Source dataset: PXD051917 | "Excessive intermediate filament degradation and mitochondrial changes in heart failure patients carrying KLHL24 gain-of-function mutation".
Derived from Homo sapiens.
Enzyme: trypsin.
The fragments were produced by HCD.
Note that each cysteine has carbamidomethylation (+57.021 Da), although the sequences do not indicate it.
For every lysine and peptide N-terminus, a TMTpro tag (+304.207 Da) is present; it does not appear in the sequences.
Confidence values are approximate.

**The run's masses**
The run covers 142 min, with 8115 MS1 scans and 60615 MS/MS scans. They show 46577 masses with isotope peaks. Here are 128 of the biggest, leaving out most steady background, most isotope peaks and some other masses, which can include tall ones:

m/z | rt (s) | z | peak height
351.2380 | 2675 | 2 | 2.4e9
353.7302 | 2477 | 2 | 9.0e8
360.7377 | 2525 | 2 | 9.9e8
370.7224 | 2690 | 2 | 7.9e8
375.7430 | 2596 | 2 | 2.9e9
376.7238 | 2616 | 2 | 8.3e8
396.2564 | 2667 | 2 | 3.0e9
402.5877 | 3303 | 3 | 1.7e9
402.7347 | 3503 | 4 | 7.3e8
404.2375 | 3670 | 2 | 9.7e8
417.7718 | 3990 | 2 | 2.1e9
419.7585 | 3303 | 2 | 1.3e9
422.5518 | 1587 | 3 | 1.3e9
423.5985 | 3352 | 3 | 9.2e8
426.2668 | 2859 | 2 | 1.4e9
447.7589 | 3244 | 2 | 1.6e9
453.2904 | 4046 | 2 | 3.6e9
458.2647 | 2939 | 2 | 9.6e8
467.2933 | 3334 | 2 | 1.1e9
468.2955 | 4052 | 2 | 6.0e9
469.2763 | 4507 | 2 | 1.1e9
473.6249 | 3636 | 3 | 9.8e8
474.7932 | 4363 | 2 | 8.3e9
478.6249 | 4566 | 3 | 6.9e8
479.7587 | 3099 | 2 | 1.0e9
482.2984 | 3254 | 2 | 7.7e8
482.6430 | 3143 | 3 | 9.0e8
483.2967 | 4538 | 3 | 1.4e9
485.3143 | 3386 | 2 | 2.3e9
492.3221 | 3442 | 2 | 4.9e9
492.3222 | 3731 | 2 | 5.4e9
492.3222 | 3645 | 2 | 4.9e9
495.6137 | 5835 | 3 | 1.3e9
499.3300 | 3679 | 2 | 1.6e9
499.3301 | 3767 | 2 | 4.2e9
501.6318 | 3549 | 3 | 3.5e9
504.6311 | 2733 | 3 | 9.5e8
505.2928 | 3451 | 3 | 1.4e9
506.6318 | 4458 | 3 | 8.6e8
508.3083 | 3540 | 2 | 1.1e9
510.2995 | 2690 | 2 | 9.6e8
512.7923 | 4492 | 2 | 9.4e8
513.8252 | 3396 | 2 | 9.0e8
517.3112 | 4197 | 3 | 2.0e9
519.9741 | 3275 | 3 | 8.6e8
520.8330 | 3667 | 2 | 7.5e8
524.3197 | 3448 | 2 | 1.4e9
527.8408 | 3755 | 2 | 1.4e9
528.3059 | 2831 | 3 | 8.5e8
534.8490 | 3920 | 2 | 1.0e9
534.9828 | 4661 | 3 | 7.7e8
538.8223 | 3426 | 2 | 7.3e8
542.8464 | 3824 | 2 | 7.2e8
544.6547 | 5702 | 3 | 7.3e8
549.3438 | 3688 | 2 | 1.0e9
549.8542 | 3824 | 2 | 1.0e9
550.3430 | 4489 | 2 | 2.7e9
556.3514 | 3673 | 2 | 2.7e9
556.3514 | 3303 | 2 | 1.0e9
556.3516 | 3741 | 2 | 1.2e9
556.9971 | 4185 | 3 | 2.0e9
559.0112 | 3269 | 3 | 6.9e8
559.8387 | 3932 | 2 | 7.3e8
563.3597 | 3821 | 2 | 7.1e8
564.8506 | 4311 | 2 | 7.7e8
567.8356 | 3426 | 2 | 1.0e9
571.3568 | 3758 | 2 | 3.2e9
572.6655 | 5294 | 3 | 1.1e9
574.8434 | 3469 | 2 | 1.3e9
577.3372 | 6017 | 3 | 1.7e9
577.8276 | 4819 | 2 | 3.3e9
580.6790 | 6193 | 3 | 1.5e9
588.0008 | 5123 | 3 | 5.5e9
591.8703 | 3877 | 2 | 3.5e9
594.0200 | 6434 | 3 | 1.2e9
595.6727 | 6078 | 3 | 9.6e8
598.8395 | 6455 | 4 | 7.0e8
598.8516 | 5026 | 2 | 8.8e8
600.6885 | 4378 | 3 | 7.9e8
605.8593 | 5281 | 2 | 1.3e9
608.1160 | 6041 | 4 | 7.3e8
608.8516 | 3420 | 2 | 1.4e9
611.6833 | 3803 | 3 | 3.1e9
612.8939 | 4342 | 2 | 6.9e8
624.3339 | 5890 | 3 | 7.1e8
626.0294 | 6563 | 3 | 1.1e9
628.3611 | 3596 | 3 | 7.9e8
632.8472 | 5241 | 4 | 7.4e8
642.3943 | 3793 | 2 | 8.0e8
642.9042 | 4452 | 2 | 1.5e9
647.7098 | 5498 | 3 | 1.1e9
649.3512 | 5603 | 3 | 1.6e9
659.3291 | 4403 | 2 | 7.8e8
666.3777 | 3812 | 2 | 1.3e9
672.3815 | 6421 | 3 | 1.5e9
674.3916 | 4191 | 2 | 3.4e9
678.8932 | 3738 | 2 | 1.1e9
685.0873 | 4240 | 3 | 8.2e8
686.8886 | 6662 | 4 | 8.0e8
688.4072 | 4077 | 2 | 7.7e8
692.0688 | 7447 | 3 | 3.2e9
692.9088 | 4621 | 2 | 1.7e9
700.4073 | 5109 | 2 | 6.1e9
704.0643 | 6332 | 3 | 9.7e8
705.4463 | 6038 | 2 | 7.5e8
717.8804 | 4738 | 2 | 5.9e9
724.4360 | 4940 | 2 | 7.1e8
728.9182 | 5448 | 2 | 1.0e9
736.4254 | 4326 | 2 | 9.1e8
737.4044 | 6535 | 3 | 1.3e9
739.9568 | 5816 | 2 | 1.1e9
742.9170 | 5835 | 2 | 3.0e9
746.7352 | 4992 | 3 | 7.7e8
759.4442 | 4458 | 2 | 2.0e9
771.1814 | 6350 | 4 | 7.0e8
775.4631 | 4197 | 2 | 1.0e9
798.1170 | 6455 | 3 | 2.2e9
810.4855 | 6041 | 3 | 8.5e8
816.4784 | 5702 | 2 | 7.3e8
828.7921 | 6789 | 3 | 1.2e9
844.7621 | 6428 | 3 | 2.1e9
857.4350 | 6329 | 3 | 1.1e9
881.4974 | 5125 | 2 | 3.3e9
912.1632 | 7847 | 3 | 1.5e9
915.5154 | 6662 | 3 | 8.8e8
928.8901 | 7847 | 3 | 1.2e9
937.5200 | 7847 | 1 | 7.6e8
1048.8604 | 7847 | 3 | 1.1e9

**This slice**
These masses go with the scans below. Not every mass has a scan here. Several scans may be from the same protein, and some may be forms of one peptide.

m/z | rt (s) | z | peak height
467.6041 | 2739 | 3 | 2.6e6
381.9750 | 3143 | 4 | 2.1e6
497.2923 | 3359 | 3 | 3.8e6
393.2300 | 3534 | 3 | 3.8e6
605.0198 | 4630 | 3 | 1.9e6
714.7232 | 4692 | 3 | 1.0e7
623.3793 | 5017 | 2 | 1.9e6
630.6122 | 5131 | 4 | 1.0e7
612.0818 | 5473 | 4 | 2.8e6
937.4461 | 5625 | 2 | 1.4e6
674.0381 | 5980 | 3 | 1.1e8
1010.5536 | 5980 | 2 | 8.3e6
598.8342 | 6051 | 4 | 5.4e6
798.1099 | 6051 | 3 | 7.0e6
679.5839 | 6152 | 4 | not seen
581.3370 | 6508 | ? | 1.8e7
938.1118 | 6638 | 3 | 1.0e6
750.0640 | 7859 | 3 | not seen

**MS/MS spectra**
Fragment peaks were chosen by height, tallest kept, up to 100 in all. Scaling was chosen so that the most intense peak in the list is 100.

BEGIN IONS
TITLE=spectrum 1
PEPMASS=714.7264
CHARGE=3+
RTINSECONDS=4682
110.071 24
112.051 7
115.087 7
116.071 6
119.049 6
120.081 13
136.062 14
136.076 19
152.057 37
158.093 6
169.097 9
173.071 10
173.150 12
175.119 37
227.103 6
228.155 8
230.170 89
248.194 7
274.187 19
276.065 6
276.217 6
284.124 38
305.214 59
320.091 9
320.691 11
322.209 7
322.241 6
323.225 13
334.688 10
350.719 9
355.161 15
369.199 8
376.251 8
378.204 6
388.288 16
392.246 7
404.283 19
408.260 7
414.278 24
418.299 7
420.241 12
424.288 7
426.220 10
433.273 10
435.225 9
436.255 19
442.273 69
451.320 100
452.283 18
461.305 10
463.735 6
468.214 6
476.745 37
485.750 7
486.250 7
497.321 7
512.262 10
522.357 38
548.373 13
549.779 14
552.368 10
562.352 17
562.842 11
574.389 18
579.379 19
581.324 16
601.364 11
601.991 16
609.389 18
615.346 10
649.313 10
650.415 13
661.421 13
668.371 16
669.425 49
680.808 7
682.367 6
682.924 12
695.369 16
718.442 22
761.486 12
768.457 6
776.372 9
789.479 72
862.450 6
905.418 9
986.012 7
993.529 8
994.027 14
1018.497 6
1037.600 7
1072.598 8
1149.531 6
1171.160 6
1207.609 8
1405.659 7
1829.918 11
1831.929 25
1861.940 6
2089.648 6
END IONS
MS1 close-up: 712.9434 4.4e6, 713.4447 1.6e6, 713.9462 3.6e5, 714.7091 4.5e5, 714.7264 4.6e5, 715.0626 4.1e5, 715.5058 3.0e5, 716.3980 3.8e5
Peak labels: y(1) +R = 175.119, y(2) +V = 274.187, y(6) = 776.372, y(7) +E = 905.418, y(8) +L = 1018.497, y(9) +M = 1149.531, y(11) +QQ = 1405.659, b(3)^2 +KQQ = 497.321, b(4)^2 +M = 562.842, y(1)-17 = 158.093, b(2)-18^2 = 424.288, tag ion = 305.214
Matches:
- KQQMLENQMEVR, 90%
Looks chimeric with: VGLSGAPADACSTAQK/3 at m/z 714.39, with y(1) = 451.320, b(2) = 461.305, b(3) = 574.389, y(2) = 579.379, y(3) = 650.415, b(4) = 661.421, b(5) = 718.442, b(6) = 789.479, b(9) = 1072.598

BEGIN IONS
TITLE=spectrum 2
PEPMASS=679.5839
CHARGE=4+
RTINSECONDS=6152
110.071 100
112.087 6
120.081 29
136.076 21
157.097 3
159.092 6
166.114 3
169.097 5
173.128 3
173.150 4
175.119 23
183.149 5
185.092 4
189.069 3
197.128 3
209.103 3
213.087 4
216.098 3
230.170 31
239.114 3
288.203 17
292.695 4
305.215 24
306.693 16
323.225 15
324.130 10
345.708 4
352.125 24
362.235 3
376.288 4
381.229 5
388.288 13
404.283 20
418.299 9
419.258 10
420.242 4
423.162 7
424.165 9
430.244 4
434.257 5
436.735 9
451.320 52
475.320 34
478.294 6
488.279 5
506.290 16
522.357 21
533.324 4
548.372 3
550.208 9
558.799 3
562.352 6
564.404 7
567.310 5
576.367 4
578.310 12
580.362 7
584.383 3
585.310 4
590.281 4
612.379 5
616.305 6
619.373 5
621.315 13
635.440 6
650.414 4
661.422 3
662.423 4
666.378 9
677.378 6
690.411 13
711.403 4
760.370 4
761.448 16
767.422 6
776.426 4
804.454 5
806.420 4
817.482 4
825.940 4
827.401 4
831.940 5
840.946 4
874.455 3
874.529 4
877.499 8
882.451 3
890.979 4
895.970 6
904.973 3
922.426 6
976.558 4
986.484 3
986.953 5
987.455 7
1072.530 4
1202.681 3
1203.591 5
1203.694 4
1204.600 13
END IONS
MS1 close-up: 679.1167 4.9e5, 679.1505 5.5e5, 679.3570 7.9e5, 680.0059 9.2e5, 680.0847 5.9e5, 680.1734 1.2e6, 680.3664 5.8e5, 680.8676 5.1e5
Peak labels: y(1) +R = 175.119, y(2)^2 +R = 166.114, y(9)^2 = 558.799, y(14)^2 = 922.426, y(15)^2 +E = 986.953, b(1) +V = 404.283, b(2) +A = 475.320, b(3) +H = 612.379, b(3)^2 = 306.693, b(5)^2 +ME = 436.735, b(7)^2 +FC = 590.281, y(5)-17 = 585.310, y(8)-17 = 986.484, y(12)-17^2 = 760.370, a(1) = 376.288, a(3) = 584.383, imm H = 110.071, imm R-17 = 112.087, imm F = 120.081, imm Y = 136.076, tag ion = 305.215, y(15)^2 13C = 987.455
Matches:
- VAHMEFCYQELCQLAAERR, 99%

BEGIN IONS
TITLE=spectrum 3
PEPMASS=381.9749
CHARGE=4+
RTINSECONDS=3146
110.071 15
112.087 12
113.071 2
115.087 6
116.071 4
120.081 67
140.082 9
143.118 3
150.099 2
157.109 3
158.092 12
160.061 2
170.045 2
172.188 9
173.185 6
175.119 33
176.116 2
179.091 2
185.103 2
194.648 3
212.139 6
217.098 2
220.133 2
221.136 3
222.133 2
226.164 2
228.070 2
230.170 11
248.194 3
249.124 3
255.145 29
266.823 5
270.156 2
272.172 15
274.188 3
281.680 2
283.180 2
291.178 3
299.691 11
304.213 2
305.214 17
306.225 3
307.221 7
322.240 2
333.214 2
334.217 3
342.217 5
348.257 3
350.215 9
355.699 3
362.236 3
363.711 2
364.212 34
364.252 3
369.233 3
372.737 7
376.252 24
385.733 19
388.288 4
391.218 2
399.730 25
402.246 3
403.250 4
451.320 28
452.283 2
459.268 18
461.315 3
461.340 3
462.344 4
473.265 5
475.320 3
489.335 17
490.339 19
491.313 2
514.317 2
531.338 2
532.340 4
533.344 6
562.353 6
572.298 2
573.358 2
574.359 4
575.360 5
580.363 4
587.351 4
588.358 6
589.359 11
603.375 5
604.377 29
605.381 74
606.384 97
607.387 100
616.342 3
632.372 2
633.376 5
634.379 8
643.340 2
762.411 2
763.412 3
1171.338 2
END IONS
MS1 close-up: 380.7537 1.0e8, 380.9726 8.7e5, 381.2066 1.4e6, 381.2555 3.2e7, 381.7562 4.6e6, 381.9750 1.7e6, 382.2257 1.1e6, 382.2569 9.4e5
Peak labels: y(1) +K = 451.320, y(1)^2 = 226.164, y(2) +E = 580.363, b(1) +R = 461.315, b(2)^2 +H = 299.691, b(3)^2 +E = 364.212, b(4)^2 +A = 399.730, b(4)^3 = 266.823, b(5)^2 +F = 473.265, y(2)-18 = 562.353, y(2)-18^2 = 281.680, b(2)-17^2 = 291.178, b(3)-17^2 = 355.699, b(4)-17^2 = 391.218, imm H = 110.071, imm R-17 = 112.087, imm F = 120.081, tag ion = 305.214
Matches:
- RHEAFEK, 99%

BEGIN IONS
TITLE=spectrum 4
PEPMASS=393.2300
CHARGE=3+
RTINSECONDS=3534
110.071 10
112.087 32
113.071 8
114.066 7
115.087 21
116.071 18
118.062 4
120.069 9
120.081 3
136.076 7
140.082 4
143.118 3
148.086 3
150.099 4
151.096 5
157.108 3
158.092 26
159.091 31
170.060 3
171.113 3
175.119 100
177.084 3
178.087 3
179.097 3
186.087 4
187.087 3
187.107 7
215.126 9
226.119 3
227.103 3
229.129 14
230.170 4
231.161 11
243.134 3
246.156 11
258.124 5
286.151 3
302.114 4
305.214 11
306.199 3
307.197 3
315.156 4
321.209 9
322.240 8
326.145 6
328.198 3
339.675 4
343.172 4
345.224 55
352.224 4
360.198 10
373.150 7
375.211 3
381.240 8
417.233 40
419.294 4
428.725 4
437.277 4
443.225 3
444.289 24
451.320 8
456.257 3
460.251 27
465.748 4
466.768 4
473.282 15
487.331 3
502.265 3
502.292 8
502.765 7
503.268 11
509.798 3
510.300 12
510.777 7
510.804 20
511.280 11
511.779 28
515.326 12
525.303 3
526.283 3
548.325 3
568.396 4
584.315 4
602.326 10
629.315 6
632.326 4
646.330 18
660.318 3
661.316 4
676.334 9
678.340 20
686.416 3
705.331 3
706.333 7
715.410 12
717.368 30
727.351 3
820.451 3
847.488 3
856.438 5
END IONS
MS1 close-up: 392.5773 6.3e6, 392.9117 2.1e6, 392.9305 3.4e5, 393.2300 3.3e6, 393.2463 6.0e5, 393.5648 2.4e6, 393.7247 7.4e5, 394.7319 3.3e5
Peak labels: y(1) +R = 175.119, y(2) +A = 246.156, y(3) +V = 345.224, y(4) +D = 460.251, y(5) +W = 646.330, y(6) +A = 717.368, b(1)^2 +R = 231.161, b(4)^2 +AWD = 417.233, b(5)^2 +V = 466.768, y(1)-18 = 157.108, y(1)-17 = 158.092, y(2)-17 = 229.129, y(3)-17 = 328.198, y(4)-17 = 443.225, y(5)-17^2 = 315.156, b(2)-17 = 515.326, int(VA-28) = 143.118, int(VA) = 171.113, int(AW) = 258.124, int(WD) = 302.114, int(AWD) = 373.150, imm R-17 = 112.087, imm W = 159.091, tag ion = 305.214
Matches:
- RAWDVAR, 99%

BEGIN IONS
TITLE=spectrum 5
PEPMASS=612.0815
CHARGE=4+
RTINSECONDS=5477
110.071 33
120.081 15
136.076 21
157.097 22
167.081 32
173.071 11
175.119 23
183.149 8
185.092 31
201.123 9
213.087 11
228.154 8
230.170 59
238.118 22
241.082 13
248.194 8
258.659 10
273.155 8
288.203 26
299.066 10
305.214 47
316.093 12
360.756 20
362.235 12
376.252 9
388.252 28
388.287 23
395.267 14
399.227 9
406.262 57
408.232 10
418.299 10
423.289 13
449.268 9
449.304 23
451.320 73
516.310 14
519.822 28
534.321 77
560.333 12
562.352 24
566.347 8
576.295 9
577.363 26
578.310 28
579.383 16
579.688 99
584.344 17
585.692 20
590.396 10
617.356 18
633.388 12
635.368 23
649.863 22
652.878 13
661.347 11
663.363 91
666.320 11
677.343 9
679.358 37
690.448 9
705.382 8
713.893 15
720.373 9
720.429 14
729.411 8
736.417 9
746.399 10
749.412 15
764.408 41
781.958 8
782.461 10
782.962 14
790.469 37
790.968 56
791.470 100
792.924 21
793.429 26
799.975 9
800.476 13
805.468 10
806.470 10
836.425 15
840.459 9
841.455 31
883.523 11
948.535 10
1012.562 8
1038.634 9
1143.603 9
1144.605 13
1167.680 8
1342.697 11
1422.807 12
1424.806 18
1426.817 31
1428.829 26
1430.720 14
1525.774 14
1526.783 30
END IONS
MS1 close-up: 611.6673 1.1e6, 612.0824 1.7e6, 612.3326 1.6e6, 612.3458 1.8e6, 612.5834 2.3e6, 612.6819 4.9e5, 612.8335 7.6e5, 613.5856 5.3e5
Peak labels: y(1) +K = 451.320, y(6) = 1038.634, y(6)^2 = 519.822, y(7) +E = 1167.680, y(7)^2 = 584.344, y(8)^2 +M = 649.863, y(9)^2 +Q = 713.893, y(10)^2 +A = 749.412, y(11)^2 +S = 792.924, y(12)^2 +P = 841.455, b(1) +T = 406.262, b(2) +Q = 534.321, b(3) +E = 663.363, b(4) +T = 764.408, y(2)-17 = 590.396, y(9)-17^2 = 705.382, b(2)-18 = 516.310, b(4)-18 = 746.399, a(3) = 635.368, a(4) = 736.417, imm F = 120.081, tag ion = 305.214, y(11)^2 13C = 793.429
Matches:
- TQETPSAQMEGFLNRK, 99%

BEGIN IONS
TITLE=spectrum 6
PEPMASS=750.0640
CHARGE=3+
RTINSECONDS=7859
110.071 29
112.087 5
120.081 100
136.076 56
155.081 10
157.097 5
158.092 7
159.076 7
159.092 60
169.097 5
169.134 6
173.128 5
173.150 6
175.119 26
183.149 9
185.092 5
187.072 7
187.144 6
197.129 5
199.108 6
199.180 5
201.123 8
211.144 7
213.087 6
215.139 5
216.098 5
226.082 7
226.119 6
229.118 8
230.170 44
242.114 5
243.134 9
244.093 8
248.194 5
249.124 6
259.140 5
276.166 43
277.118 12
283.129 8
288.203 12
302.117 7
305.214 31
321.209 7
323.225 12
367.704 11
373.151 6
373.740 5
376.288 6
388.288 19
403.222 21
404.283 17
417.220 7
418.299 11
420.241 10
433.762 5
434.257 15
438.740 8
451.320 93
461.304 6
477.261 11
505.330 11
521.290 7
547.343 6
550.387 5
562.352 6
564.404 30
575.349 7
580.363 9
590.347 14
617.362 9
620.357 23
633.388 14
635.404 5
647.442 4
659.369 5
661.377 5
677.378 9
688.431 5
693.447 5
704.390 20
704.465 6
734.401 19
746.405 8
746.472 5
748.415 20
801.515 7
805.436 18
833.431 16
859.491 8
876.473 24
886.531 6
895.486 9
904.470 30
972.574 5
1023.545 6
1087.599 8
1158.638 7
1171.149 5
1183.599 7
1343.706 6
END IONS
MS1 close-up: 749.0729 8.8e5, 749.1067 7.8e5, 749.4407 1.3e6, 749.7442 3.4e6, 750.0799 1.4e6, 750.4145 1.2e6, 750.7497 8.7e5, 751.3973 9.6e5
Peak labels: y(1) +R = 175.119, y(2) +T = 276.166, y(5) +LID = 617.362, y(6) +E = 746.405, y(7) +L = 859.491, y(8) +L = 972.574, y(9) +D = 1087.599, y(10) +A = 1158.638, b(1) +D = 420.241, b(2) +G = 477.261, b(3) +L = 590.347, b(4) +N = 704.390, b(5) +E = 833.431, b(6) +A = 904.470, y(1)-17 = 158.092, y(2)-17 = 259.140, a(3) = 562.352, a(5) = 805.436, a(6) = 876.473, int(WAD) = 373.151, imm R-17 = 112.087, imm W = 159.092, tag ion = 305.214
Matches:
- DGLNEAWADLLELIDTR, 99%

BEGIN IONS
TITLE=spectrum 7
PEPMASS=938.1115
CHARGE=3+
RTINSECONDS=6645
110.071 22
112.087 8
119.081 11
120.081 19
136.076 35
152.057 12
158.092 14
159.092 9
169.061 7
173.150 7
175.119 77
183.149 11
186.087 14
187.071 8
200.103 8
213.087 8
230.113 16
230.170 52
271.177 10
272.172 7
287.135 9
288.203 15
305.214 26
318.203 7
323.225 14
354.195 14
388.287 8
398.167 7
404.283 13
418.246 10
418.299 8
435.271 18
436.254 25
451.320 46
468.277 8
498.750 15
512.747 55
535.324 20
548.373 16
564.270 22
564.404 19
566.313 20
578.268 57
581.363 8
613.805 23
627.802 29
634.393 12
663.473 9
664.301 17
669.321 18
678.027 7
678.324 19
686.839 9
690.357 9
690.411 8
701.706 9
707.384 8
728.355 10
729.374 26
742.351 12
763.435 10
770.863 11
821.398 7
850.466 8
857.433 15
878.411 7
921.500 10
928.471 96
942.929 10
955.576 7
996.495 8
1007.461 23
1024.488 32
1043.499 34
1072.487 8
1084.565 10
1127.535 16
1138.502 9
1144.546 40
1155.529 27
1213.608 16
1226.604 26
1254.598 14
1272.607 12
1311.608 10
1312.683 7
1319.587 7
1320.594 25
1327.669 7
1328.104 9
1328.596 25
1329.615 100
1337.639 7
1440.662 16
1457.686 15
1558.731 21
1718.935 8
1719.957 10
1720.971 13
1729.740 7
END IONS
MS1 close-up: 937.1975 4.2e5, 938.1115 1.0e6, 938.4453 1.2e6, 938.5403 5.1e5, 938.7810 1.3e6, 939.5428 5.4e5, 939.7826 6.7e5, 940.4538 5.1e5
Peak labels: y(1) +R = 175.119, y(2) +L = 288.203, y(3) +F = 435.271, y(4) +M = 566.313, y(5) +Y = 729.374, y(6) +Q = 857.433, y(7) +A = 928.471, y(8) +D = 1043.499, y(9) +T = 1144.546, y(10) +Q = 1272.607, y(11) +G = 1329.615, y(12) +Q = 1457.686, y(13) +T = 1558.731, b(1) +M = 436.254, b(3) +RD = 707.384, b(3)^2 = 354.195, b(6) +MGE = 1024.488, b(6)^2 = 512.747, b(7) +M = 1155.529, b(7)^2 = 578.268, b(8) +V = 1254.598, b(8)^2 = 627.802, b(9)^2 +T = 678.324, b(10)^2 +Q = 742.351, b(11)^2 +G = 770.863, b(14)^2 +QTD = 942.929, y(1)-17 = 158.092, y(2)-17 = 271.177, y(3)-17 = 418.246, y(11)-18 = 1311.608, y(12)-17 = 1440.662, b(3)-17 = 690.357, b(4)-17 = 821.398, b(5)-17 = 878.411, b(6)-17 = 1007.461, b(7)-17 = 1138.502, b(9)-18 = 1337.639, b(9)-18^2 = 669.321, a(6) = 996.495, a(7) = 1127.535, a(8) = 1226.604, int(GE-18) = 169.061, int(QG) = 186.087, int(GE) = 187.071, int(AQ) = 200.103, int(TQ) = 230.113, int(TQG) = 287.135, imm R-17 = 112.087, imm F = 120.081, imm Y = 136.076, tag ion = 305.214
Matches:
- MRDMGEMVTQGQTDAQYMFLR, 99%
Looks chimeric with: MVVESAYEVIK/2 at m/z 938.54, with y(1) = 451.320, b(2) = 535.324, y(2) = 564.404, b(3) = 634.393, y(3) = 663.473, b(4) = 763.435, b(5) = 850.466, b(6) = 921.500, y(5) = 955.576, b(7) = 1084.565, b(8) = 1213.608, b(9) = 1312.683

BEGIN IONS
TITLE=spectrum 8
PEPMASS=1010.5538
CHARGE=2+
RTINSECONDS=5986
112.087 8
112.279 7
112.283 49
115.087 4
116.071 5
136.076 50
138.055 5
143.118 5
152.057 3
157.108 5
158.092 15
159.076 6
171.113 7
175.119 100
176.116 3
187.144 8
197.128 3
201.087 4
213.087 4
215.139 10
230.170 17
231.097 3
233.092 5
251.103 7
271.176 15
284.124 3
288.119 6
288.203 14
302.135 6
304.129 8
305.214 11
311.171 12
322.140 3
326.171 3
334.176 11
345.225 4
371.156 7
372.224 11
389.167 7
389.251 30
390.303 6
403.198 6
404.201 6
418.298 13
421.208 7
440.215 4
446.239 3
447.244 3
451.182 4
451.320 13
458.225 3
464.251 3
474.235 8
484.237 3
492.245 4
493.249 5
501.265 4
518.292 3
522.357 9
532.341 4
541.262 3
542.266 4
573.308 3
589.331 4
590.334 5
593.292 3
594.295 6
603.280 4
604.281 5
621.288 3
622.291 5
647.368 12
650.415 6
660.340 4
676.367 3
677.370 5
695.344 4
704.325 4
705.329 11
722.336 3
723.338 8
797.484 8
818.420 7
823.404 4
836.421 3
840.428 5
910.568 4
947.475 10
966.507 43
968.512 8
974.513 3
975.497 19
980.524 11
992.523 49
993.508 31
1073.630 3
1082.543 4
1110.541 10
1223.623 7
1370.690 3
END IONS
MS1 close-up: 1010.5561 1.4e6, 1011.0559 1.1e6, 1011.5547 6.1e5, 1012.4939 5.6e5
Peak labels: y(1) +K = 451.320, y(2) +A = 522.357, y(3) +Q = 650.415, y(4) +F = 797.484, y(5) +L = 910.568, y(6) +Y = 1073.630, b(1) +L = 418.298, b(2) +N = 532.341, b(3) +D = 647.368, b(6) +GNE = 947.475, b(7) +Y = 1110.541, b(8) +L = 1223.623, b(9) +F = 1370.690, a(1) = 390.303, a(7) = 1082.543, imm Y = 136.076, tag ion = 305.214
Matches:
- LNDGNEYLFQAK, 99%

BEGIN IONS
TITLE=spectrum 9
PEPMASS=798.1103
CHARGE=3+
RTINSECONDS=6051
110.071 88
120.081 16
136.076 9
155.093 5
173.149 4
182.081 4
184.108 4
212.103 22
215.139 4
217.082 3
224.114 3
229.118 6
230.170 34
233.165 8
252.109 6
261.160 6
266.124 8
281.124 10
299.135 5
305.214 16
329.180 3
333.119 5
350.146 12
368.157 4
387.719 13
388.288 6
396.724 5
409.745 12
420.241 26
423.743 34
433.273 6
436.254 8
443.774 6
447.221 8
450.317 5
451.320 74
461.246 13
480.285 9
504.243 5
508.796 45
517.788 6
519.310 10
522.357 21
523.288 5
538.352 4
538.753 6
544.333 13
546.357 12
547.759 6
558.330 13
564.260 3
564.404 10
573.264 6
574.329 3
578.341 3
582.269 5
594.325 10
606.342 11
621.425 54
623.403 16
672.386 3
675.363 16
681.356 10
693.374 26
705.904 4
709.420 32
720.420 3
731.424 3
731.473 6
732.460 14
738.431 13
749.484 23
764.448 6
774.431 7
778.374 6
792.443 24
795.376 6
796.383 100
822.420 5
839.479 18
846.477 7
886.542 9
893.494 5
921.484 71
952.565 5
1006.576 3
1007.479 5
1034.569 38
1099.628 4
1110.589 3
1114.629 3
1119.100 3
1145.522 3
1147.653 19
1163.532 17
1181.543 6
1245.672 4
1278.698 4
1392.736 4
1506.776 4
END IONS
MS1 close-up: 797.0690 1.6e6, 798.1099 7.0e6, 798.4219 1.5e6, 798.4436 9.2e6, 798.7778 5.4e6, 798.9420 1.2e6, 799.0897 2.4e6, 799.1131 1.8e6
Peak labels: y(1) +K = 451.320, y(2) +I = 564.404, y(3) +G = 621.425, y(4) +Q = 749.484, y(5) +H = 886.542, y(5)^2 = 443.774, y(7) +NN = 1114.629, y(8) +M = 1245.672, b(1) +D = 420.241, b(2) +V = 519.310, b(3) +S = 606.342, b(4) +S = 693.374, b(5) +V = 792.443, b(6) +E = 921.484, b(7) +L = 1034.569, b(8) +L = 1147.653, b(9) +M = 1278.698, b(10) +N = 1392.736, b(11) +N = 1506.776, b(12)^2 +H = 822.420, y(4)-18 = 731.473, y(4)-17 = 732.460, b(4)-18 = 675.363, b(5)-18 = 774.431, a(3) = 578.341, a(5) = 764.448, a(6) = 893.494, a(7) = 1006.576, int(NH-28) = 224.114, int(VE) = 229.118, int(NH) = 252.109, int(HQ) = 266.124, imm H = 110.071, tag ion = 305.214
Matches:
- DVSSVELLMNNHQGIK, 99%
Looks chimeric with: MSASDPNSSIFLTDTAK/3 at m/z 798.42, with y(2) = 522.357, b(2) = 523.288, b(3) = 594.325, y(3) = 623.403, b(4) = 681.356, y(4) = 738.431, b(5) = 796.383, y(5) = 839.479, y(6) = 952.565, b(7) = 1007.479, y(7) = 1099.628, b(9) = 1181.543

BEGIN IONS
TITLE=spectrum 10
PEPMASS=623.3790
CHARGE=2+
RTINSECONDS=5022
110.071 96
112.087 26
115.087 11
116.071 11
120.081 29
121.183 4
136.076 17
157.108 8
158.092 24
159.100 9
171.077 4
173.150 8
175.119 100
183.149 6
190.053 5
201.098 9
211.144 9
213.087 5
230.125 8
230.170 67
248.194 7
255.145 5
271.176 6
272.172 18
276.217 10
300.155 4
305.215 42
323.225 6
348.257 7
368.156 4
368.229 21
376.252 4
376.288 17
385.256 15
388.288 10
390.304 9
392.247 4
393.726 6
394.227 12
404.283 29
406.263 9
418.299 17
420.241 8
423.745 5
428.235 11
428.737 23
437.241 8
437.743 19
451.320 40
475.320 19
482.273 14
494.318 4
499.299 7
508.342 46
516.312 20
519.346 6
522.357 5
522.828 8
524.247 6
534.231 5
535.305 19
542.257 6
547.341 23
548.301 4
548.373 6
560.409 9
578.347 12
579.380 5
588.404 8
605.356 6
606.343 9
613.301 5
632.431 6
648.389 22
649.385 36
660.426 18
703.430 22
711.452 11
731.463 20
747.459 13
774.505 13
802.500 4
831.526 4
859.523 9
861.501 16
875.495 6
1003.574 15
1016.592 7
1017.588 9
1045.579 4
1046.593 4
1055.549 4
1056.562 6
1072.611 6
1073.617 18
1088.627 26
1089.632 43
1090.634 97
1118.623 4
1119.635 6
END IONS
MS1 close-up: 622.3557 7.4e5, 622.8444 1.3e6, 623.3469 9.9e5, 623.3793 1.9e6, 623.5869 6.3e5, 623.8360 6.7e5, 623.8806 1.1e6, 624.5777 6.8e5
Peak labels: y(1) +R = 175.119, y(3) +PL = 385.256, y(4) +N = 499.299, y(6) +IV = 711.452, b(1) +T = 406.263, b(2) +E = 535.305, b(3) +I = 648.389, b(4) +V = 747.459, b(5) +N = 861.501, y(1)-18 = 157.108, y(1)-17 = 158.092, y(2)-17 = 271.176, y(3)-17 = 368.229, y(4)-17 = 482.273, imm R-17 = 112.087, tag ion = 305.215
Matches:
- TEIVNPLR, 99%

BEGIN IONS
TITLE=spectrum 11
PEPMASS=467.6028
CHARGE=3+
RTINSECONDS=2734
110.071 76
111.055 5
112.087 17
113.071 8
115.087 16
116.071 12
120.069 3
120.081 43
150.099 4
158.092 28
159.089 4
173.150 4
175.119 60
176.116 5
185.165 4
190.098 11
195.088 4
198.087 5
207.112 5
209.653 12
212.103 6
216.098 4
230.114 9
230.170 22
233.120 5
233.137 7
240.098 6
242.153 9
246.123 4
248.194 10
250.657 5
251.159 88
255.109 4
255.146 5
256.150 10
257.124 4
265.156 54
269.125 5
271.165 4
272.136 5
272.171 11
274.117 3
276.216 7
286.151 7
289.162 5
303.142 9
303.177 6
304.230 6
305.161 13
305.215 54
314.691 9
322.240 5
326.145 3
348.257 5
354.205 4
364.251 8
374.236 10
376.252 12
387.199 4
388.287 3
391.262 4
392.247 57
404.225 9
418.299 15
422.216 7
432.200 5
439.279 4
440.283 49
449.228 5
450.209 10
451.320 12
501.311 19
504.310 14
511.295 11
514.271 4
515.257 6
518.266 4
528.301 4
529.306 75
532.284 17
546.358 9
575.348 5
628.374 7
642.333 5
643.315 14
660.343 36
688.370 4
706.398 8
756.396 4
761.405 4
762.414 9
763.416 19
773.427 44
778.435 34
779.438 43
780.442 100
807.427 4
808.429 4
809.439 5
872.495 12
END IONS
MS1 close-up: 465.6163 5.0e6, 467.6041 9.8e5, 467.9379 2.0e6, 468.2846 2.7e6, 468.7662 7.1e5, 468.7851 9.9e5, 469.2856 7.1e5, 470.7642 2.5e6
Peak labels: y(1) +R = 175.119, y(2) +Q = 303.177, y(3) +T = 404.225, y(4) +Q = 532.284, y(5) +Q = 660.343, y(6) +L = 773.427, y(7) +V = 872.495, b(1) +S = 392.247, b(2) +H = 529.306, b(2)^2 = 265.156, b(3) +V = 628.374, b(3)^2 = 314.691, y(1)-17 = 158.092, y(2)-17 = 286.151, y(3)-17 = 387.199, y(4)-18 = 514.271, y(4)-17 = 515.257, y(5)-18 = 642.333, y(5)-17 = 643.315, y(6)-17 = 756.396, b(2)-18 = 511.295, b(2)-18^2 = 256.150, a(1) = 364.251, a(2) = 501.311, imm H = 110.071, imm R-17 = 112.087, tag ion = 305.215
Matches:
- SHVLQQTQR, 99%

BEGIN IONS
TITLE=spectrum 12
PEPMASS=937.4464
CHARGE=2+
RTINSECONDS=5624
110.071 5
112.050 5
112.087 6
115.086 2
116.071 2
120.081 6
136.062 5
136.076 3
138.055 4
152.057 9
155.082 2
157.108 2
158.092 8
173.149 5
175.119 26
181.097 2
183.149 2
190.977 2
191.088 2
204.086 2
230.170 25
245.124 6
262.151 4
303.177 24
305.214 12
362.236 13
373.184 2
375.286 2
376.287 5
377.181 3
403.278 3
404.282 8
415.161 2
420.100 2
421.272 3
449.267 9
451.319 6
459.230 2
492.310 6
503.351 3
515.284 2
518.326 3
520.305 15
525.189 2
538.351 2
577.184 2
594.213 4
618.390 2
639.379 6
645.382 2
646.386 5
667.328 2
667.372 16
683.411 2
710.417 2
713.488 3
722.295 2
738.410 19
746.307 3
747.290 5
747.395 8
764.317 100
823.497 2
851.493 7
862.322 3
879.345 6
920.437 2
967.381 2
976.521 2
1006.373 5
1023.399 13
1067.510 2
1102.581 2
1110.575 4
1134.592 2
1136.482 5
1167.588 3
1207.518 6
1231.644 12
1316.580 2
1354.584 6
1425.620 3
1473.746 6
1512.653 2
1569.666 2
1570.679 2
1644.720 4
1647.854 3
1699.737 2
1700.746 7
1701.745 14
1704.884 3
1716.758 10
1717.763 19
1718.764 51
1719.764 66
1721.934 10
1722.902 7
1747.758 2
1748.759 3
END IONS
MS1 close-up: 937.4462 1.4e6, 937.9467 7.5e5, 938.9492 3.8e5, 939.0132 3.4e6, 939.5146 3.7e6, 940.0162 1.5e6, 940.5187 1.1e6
Peak labels: no assignments
Matches: unknown

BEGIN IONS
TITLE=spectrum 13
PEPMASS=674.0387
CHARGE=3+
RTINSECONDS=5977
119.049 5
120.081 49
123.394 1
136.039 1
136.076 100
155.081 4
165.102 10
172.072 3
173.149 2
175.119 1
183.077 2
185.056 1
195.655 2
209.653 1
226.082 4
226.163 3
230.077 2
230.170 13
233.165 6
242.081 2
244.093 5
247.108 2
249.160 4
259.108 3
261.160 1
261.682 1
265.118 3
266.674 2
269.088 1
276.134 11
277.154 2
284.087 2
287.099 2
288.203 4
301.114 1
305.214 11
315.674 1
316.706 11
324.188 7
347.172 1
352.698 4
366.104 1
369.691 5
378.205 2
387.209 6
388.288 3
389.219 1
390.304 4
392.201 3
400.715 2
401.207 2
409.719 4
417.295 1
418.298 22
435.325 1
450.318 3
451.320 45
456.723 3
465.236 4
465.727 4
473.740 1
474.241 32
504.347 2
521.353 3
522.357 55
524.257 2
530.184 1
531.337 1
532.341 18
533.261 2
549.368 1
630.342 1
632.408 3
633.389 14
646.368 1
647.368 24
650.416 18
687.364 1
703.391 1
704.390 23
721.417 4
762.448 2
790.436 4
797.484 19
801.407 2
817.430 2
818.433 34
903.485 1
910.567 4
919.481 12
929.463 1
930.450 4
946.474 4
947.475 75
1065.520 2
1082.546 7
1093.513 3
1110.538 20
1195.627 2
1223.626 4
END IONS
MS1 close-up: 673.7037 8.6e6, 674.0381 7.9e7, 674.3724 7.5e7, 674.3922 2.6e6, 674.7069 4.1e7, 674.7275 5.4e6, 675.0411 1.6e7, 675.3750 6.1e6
The same neutral mass as scan 8, at another charge and at about the same time. Recurring here: scan 8's b(6), b(7), b(8), y(1), y(2), y(3), y(4) and y(5).
Peak labels: y(1) +K = 451.320, y(1)^2 = 226.163, y(2) +A = 522.357, y(2)^2 = 261.682, y(3) +Q = 650.416, y(4) +F = 797.484, y(5) +L = 910.567, b(1) +L = 418.298, b(2) +N = 532.341, b(3) +D = 647.368, b(4) +G = 704.390, b(5) +N = 818.433, b(6) +E = 947.475, b(7) +Y = 1110.538, b(8) +L = 1223.626, y(3)-18 = 632.408, y(3)-17 = 633.389, b(3)-17 = 630.342, b(5)-17 = 801.407, b(6)-18 = 929.463, b(6)-17 = 930.450, b(7)-17 = 1093.513, a(1) = 390.304, a(2) = 504.347, a(5) = 790.436, a(6) = 919.481, a(7) = 1082.546, a(8) = 1195.627, int(GN) = 172.072, int(NE-18) = 226.082, int(ND) = 230.077, int(LF-28) = 233.165, int(NE) = 244.093, int(YL-28) = 249.160, int(LF) = 261.160, int(FQ) = 276.134, int(YL) = 277.154, int(NDG) = 287.099, int(GNE) = 301.114, int(FQA) = 347.172, int(LFQ) = 389.219, imm F = 120.081, imm Y = 136.076, tag ion = 305.214
Matches:
- LNDGNEYLFQAK, 99%

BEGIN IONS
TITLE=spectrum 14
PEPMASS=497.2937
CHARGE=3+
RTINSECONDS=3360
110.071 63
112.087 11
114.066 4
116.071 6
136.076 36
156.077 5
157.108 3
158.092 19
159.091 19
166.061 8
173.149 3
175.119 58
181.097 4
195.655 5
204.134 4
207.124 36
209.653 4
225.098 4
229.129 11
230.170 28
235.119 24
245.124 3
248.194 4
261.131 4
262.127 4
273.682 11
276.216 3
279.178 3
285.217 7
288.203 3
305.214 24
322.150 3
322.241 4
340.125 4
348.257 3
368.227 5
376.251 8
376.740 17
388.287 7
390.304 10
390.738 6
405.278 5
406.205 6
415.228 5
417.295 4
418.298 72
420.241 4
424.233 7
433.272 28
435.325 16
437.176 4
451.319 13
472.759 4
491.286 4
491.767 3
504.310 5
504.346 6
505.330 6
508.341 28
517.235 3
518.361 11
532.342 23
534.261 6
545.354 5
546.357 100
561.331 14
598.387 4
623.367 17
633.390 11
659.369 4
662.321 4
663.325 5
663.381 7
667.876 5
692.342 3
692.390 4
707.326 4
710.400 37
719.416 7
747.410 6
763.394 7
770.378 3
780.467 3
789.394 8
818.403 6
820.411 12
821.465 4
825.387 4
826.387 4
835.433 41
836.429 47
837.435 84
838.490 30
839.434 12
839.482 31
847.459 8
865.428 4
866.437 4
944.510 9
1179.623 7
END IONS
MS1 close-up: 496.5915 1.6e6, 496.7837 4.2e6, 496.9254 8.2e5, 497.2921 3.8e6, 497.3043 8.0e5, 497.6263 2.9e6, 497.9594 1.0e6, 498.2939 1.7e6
Peak labels: y(1) +K = 451.319, y(2) +G = 508.341, y(3) +N[+0.9840] = 623.367, y(4) +S = 710.400, y(5) +H = 847.459, y(5)^2 = 424.233, y(6) +P = 944.510, y(6)^2 = 472.759, b(1) +L = 418.298, b(2) +Q = 546.357, b(4) +PH = 780.467, b(4)^2 = 390.738, b(6)^2 +SN[+0.9840] = 491.767, y(4)-18 = 692.390, y(5)-18^2 = 415.228, a(1) = 390.304, a(2) = 518.361, parent-18^3 = 491.286, int(PHS) = 322.150, int(HSN[+0.9840]) = 340.125, int(PHSN[+0.9840]) = 437.176, imm H = 110.071, tag ion = 305.214
Matches:
- LQPHSN[+0.9840]GK, 99%

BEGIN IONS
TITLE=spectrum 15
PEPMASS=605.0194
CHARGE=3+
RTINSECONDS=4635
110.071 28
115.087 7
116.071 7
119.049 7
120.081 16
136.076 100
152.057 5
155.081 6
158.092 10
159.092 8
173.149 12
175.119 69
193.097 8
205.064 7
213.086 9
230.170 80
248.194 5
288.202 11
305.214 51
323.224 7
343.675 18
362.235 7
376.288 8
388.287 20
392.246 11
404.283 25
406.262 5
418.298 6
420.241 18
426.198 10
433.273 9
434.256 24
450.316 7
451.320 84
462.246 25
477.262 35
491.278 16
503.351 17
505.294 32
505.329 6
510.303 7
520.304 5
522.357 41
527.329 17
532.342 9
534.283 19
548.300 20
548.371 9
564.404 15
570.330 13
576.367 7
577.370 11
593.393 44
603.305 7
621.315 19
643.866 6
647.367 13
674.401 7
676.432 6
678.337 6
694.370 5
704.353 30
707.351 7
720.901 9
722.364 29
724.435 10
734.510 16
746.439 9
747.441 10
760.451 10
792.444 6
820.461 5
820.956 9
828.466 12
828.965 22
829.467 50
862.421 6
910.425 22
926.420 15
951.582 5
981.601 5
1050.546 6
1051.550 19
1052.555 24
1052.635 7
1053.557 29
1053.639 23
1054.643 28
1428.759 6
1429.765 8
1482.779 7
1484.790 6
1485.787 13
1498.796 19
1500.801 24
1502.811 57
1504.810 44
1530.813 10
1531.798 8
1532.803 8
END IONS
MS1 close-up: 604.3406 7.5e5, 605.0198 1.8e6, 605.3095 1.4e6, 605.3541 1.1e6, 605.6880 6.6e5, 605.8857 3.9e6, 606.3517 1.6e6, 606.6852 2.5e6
Peak labels: y(1) +R = 175.119, y(5) = 527.329, y(6) +F = 674.401, b(1) +S = 392.246, b(4) +GEE = 707.351, b(5)^2 +K = 570.330, b(6)^2 +F = 643.866, b(8)^2 +PG = 720.901, y(1)-17 = 158.092, y(5)-17 = 510.303, imm F = 120.081, tag ion = 305.214
Matches:
- SGEEKFPGVVR, 90%

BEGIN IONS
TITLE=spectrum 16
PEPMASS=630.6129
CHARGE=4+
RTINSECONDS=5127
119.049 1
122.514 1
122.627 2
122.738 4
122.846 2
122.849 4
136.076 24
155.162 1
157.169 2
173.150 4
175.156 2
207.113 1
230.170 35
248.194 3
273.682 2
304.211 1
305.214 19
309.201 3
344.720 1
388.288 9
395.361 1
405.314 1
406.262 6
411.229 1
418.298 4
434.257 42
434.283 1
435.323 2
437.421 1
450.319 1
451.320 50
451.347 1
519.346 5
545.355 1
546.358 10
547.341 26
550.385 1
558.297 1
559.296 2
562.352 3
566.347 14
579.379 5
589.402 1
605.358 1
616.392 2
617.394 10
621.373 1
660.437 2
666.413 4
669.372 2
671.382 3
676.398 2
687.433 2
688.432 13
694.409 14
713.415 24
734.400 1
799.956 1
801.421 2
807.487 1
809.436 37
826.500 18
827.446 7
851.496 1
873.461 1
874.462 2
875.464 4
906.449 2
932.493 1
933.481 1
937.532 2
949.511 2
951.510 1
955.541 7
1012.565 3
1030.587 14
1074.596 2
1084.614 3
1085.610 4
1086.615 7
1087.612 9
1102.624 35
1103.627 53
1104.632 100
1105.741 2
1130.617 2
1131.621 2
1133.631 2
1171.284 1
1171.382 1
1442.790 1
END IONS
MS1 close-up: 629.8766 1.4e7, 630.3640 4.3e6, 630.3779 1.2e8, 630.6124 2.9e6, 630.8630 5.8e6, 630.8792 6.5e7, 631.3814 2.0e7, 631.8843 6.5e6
Peak labels: y(1) +K = 451.320, y(2) +Q = 579.379, y(4) +DI = 807.487, b(1) +L = 418.298, b(2) +Q = 546.358, b(3) +A = 617.394, b(4) +A = 688.432, b(5) +Y = 851.496, y(2)-17 = 562.352, a(3) = 589.402, a(4) = 660.437, imm Y = 136.076, tag ion = 305.214
Matches:
- LQAAYAGDKADDIQK, 98%

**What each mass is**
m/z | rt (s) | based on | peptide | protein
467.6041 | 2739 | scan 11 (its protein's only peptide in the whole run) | SHVLQQTQR | TSC1 (rests on one peptide)
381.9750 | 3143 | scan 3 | RHEAFEK | SPTBN1 (or a close relative)
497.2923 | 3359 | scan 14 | LQPHSN[+0.9840]GK | MVK
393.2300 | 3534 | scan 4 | RAWDVAR | MVK
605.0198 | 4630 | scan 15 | SGEEKFPGVVR | CYLD
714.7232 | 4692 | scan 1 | KQQMLENQMEVR | SPTBN1
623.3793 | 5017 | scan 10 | TEIVNPLR | CYLD
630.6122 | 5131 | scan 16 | LQAAYAGDKADDIQK | SPTBN1
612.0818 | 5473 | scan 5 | TQETPSAQMEGFLNRK | SPTBN1
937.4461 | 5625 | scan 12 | unlabelled | -
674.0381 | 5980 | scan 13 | LNDGNEYLFQAK | SPTBN1
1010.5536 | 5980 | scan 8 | LNDGNEYLFQAK | SPTBN1
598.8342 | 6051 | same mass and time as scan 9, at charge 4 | DVSSVELLMNNHQGIK | SPTBN1
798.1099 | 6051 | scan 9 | DVSSVELLMNNHQGIK | SPTBN1
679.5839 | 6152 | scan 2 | VAHMEFCYQELCQLAAERR | SPTBN1
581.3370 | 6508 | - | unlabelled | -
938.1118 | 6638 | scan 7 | MRDMGEMVTQGQTDAQYMFLR | SPTBN1
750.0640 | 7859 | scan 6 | DGLNEAWADLLELIDTR | SPTBN1

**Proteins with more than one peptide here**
- Scans 1, 2, 3, 5, 6, 7, 8, 9, 13 and 16: 9 peptides of Spectrin beta chain, non-erythrocytic 1 (SPTBN1, Q01082). These scans cover residues 613-631, 1121-1141, 1421-1432, 1781-1797, 1870-1884, 1942-1957, 2058-2064, 2192-2207 and 2279-2290 of its 2364 residues. 1 of the peptides could also come from a close relative.
- Scans 4 and 14: 2 peptides of Mevalonate kinase (MVK, Q03426). These scans cover residues 41-48 and 60-66 of its 396 residues.
- Scans 10 and 15: 2 peptides of Ubiquitin carboxyl-terminal hydrolase CYLD (CYLD, Q9NQC7). These scans cover residues 137-147 and 642-649 of its 956 residues.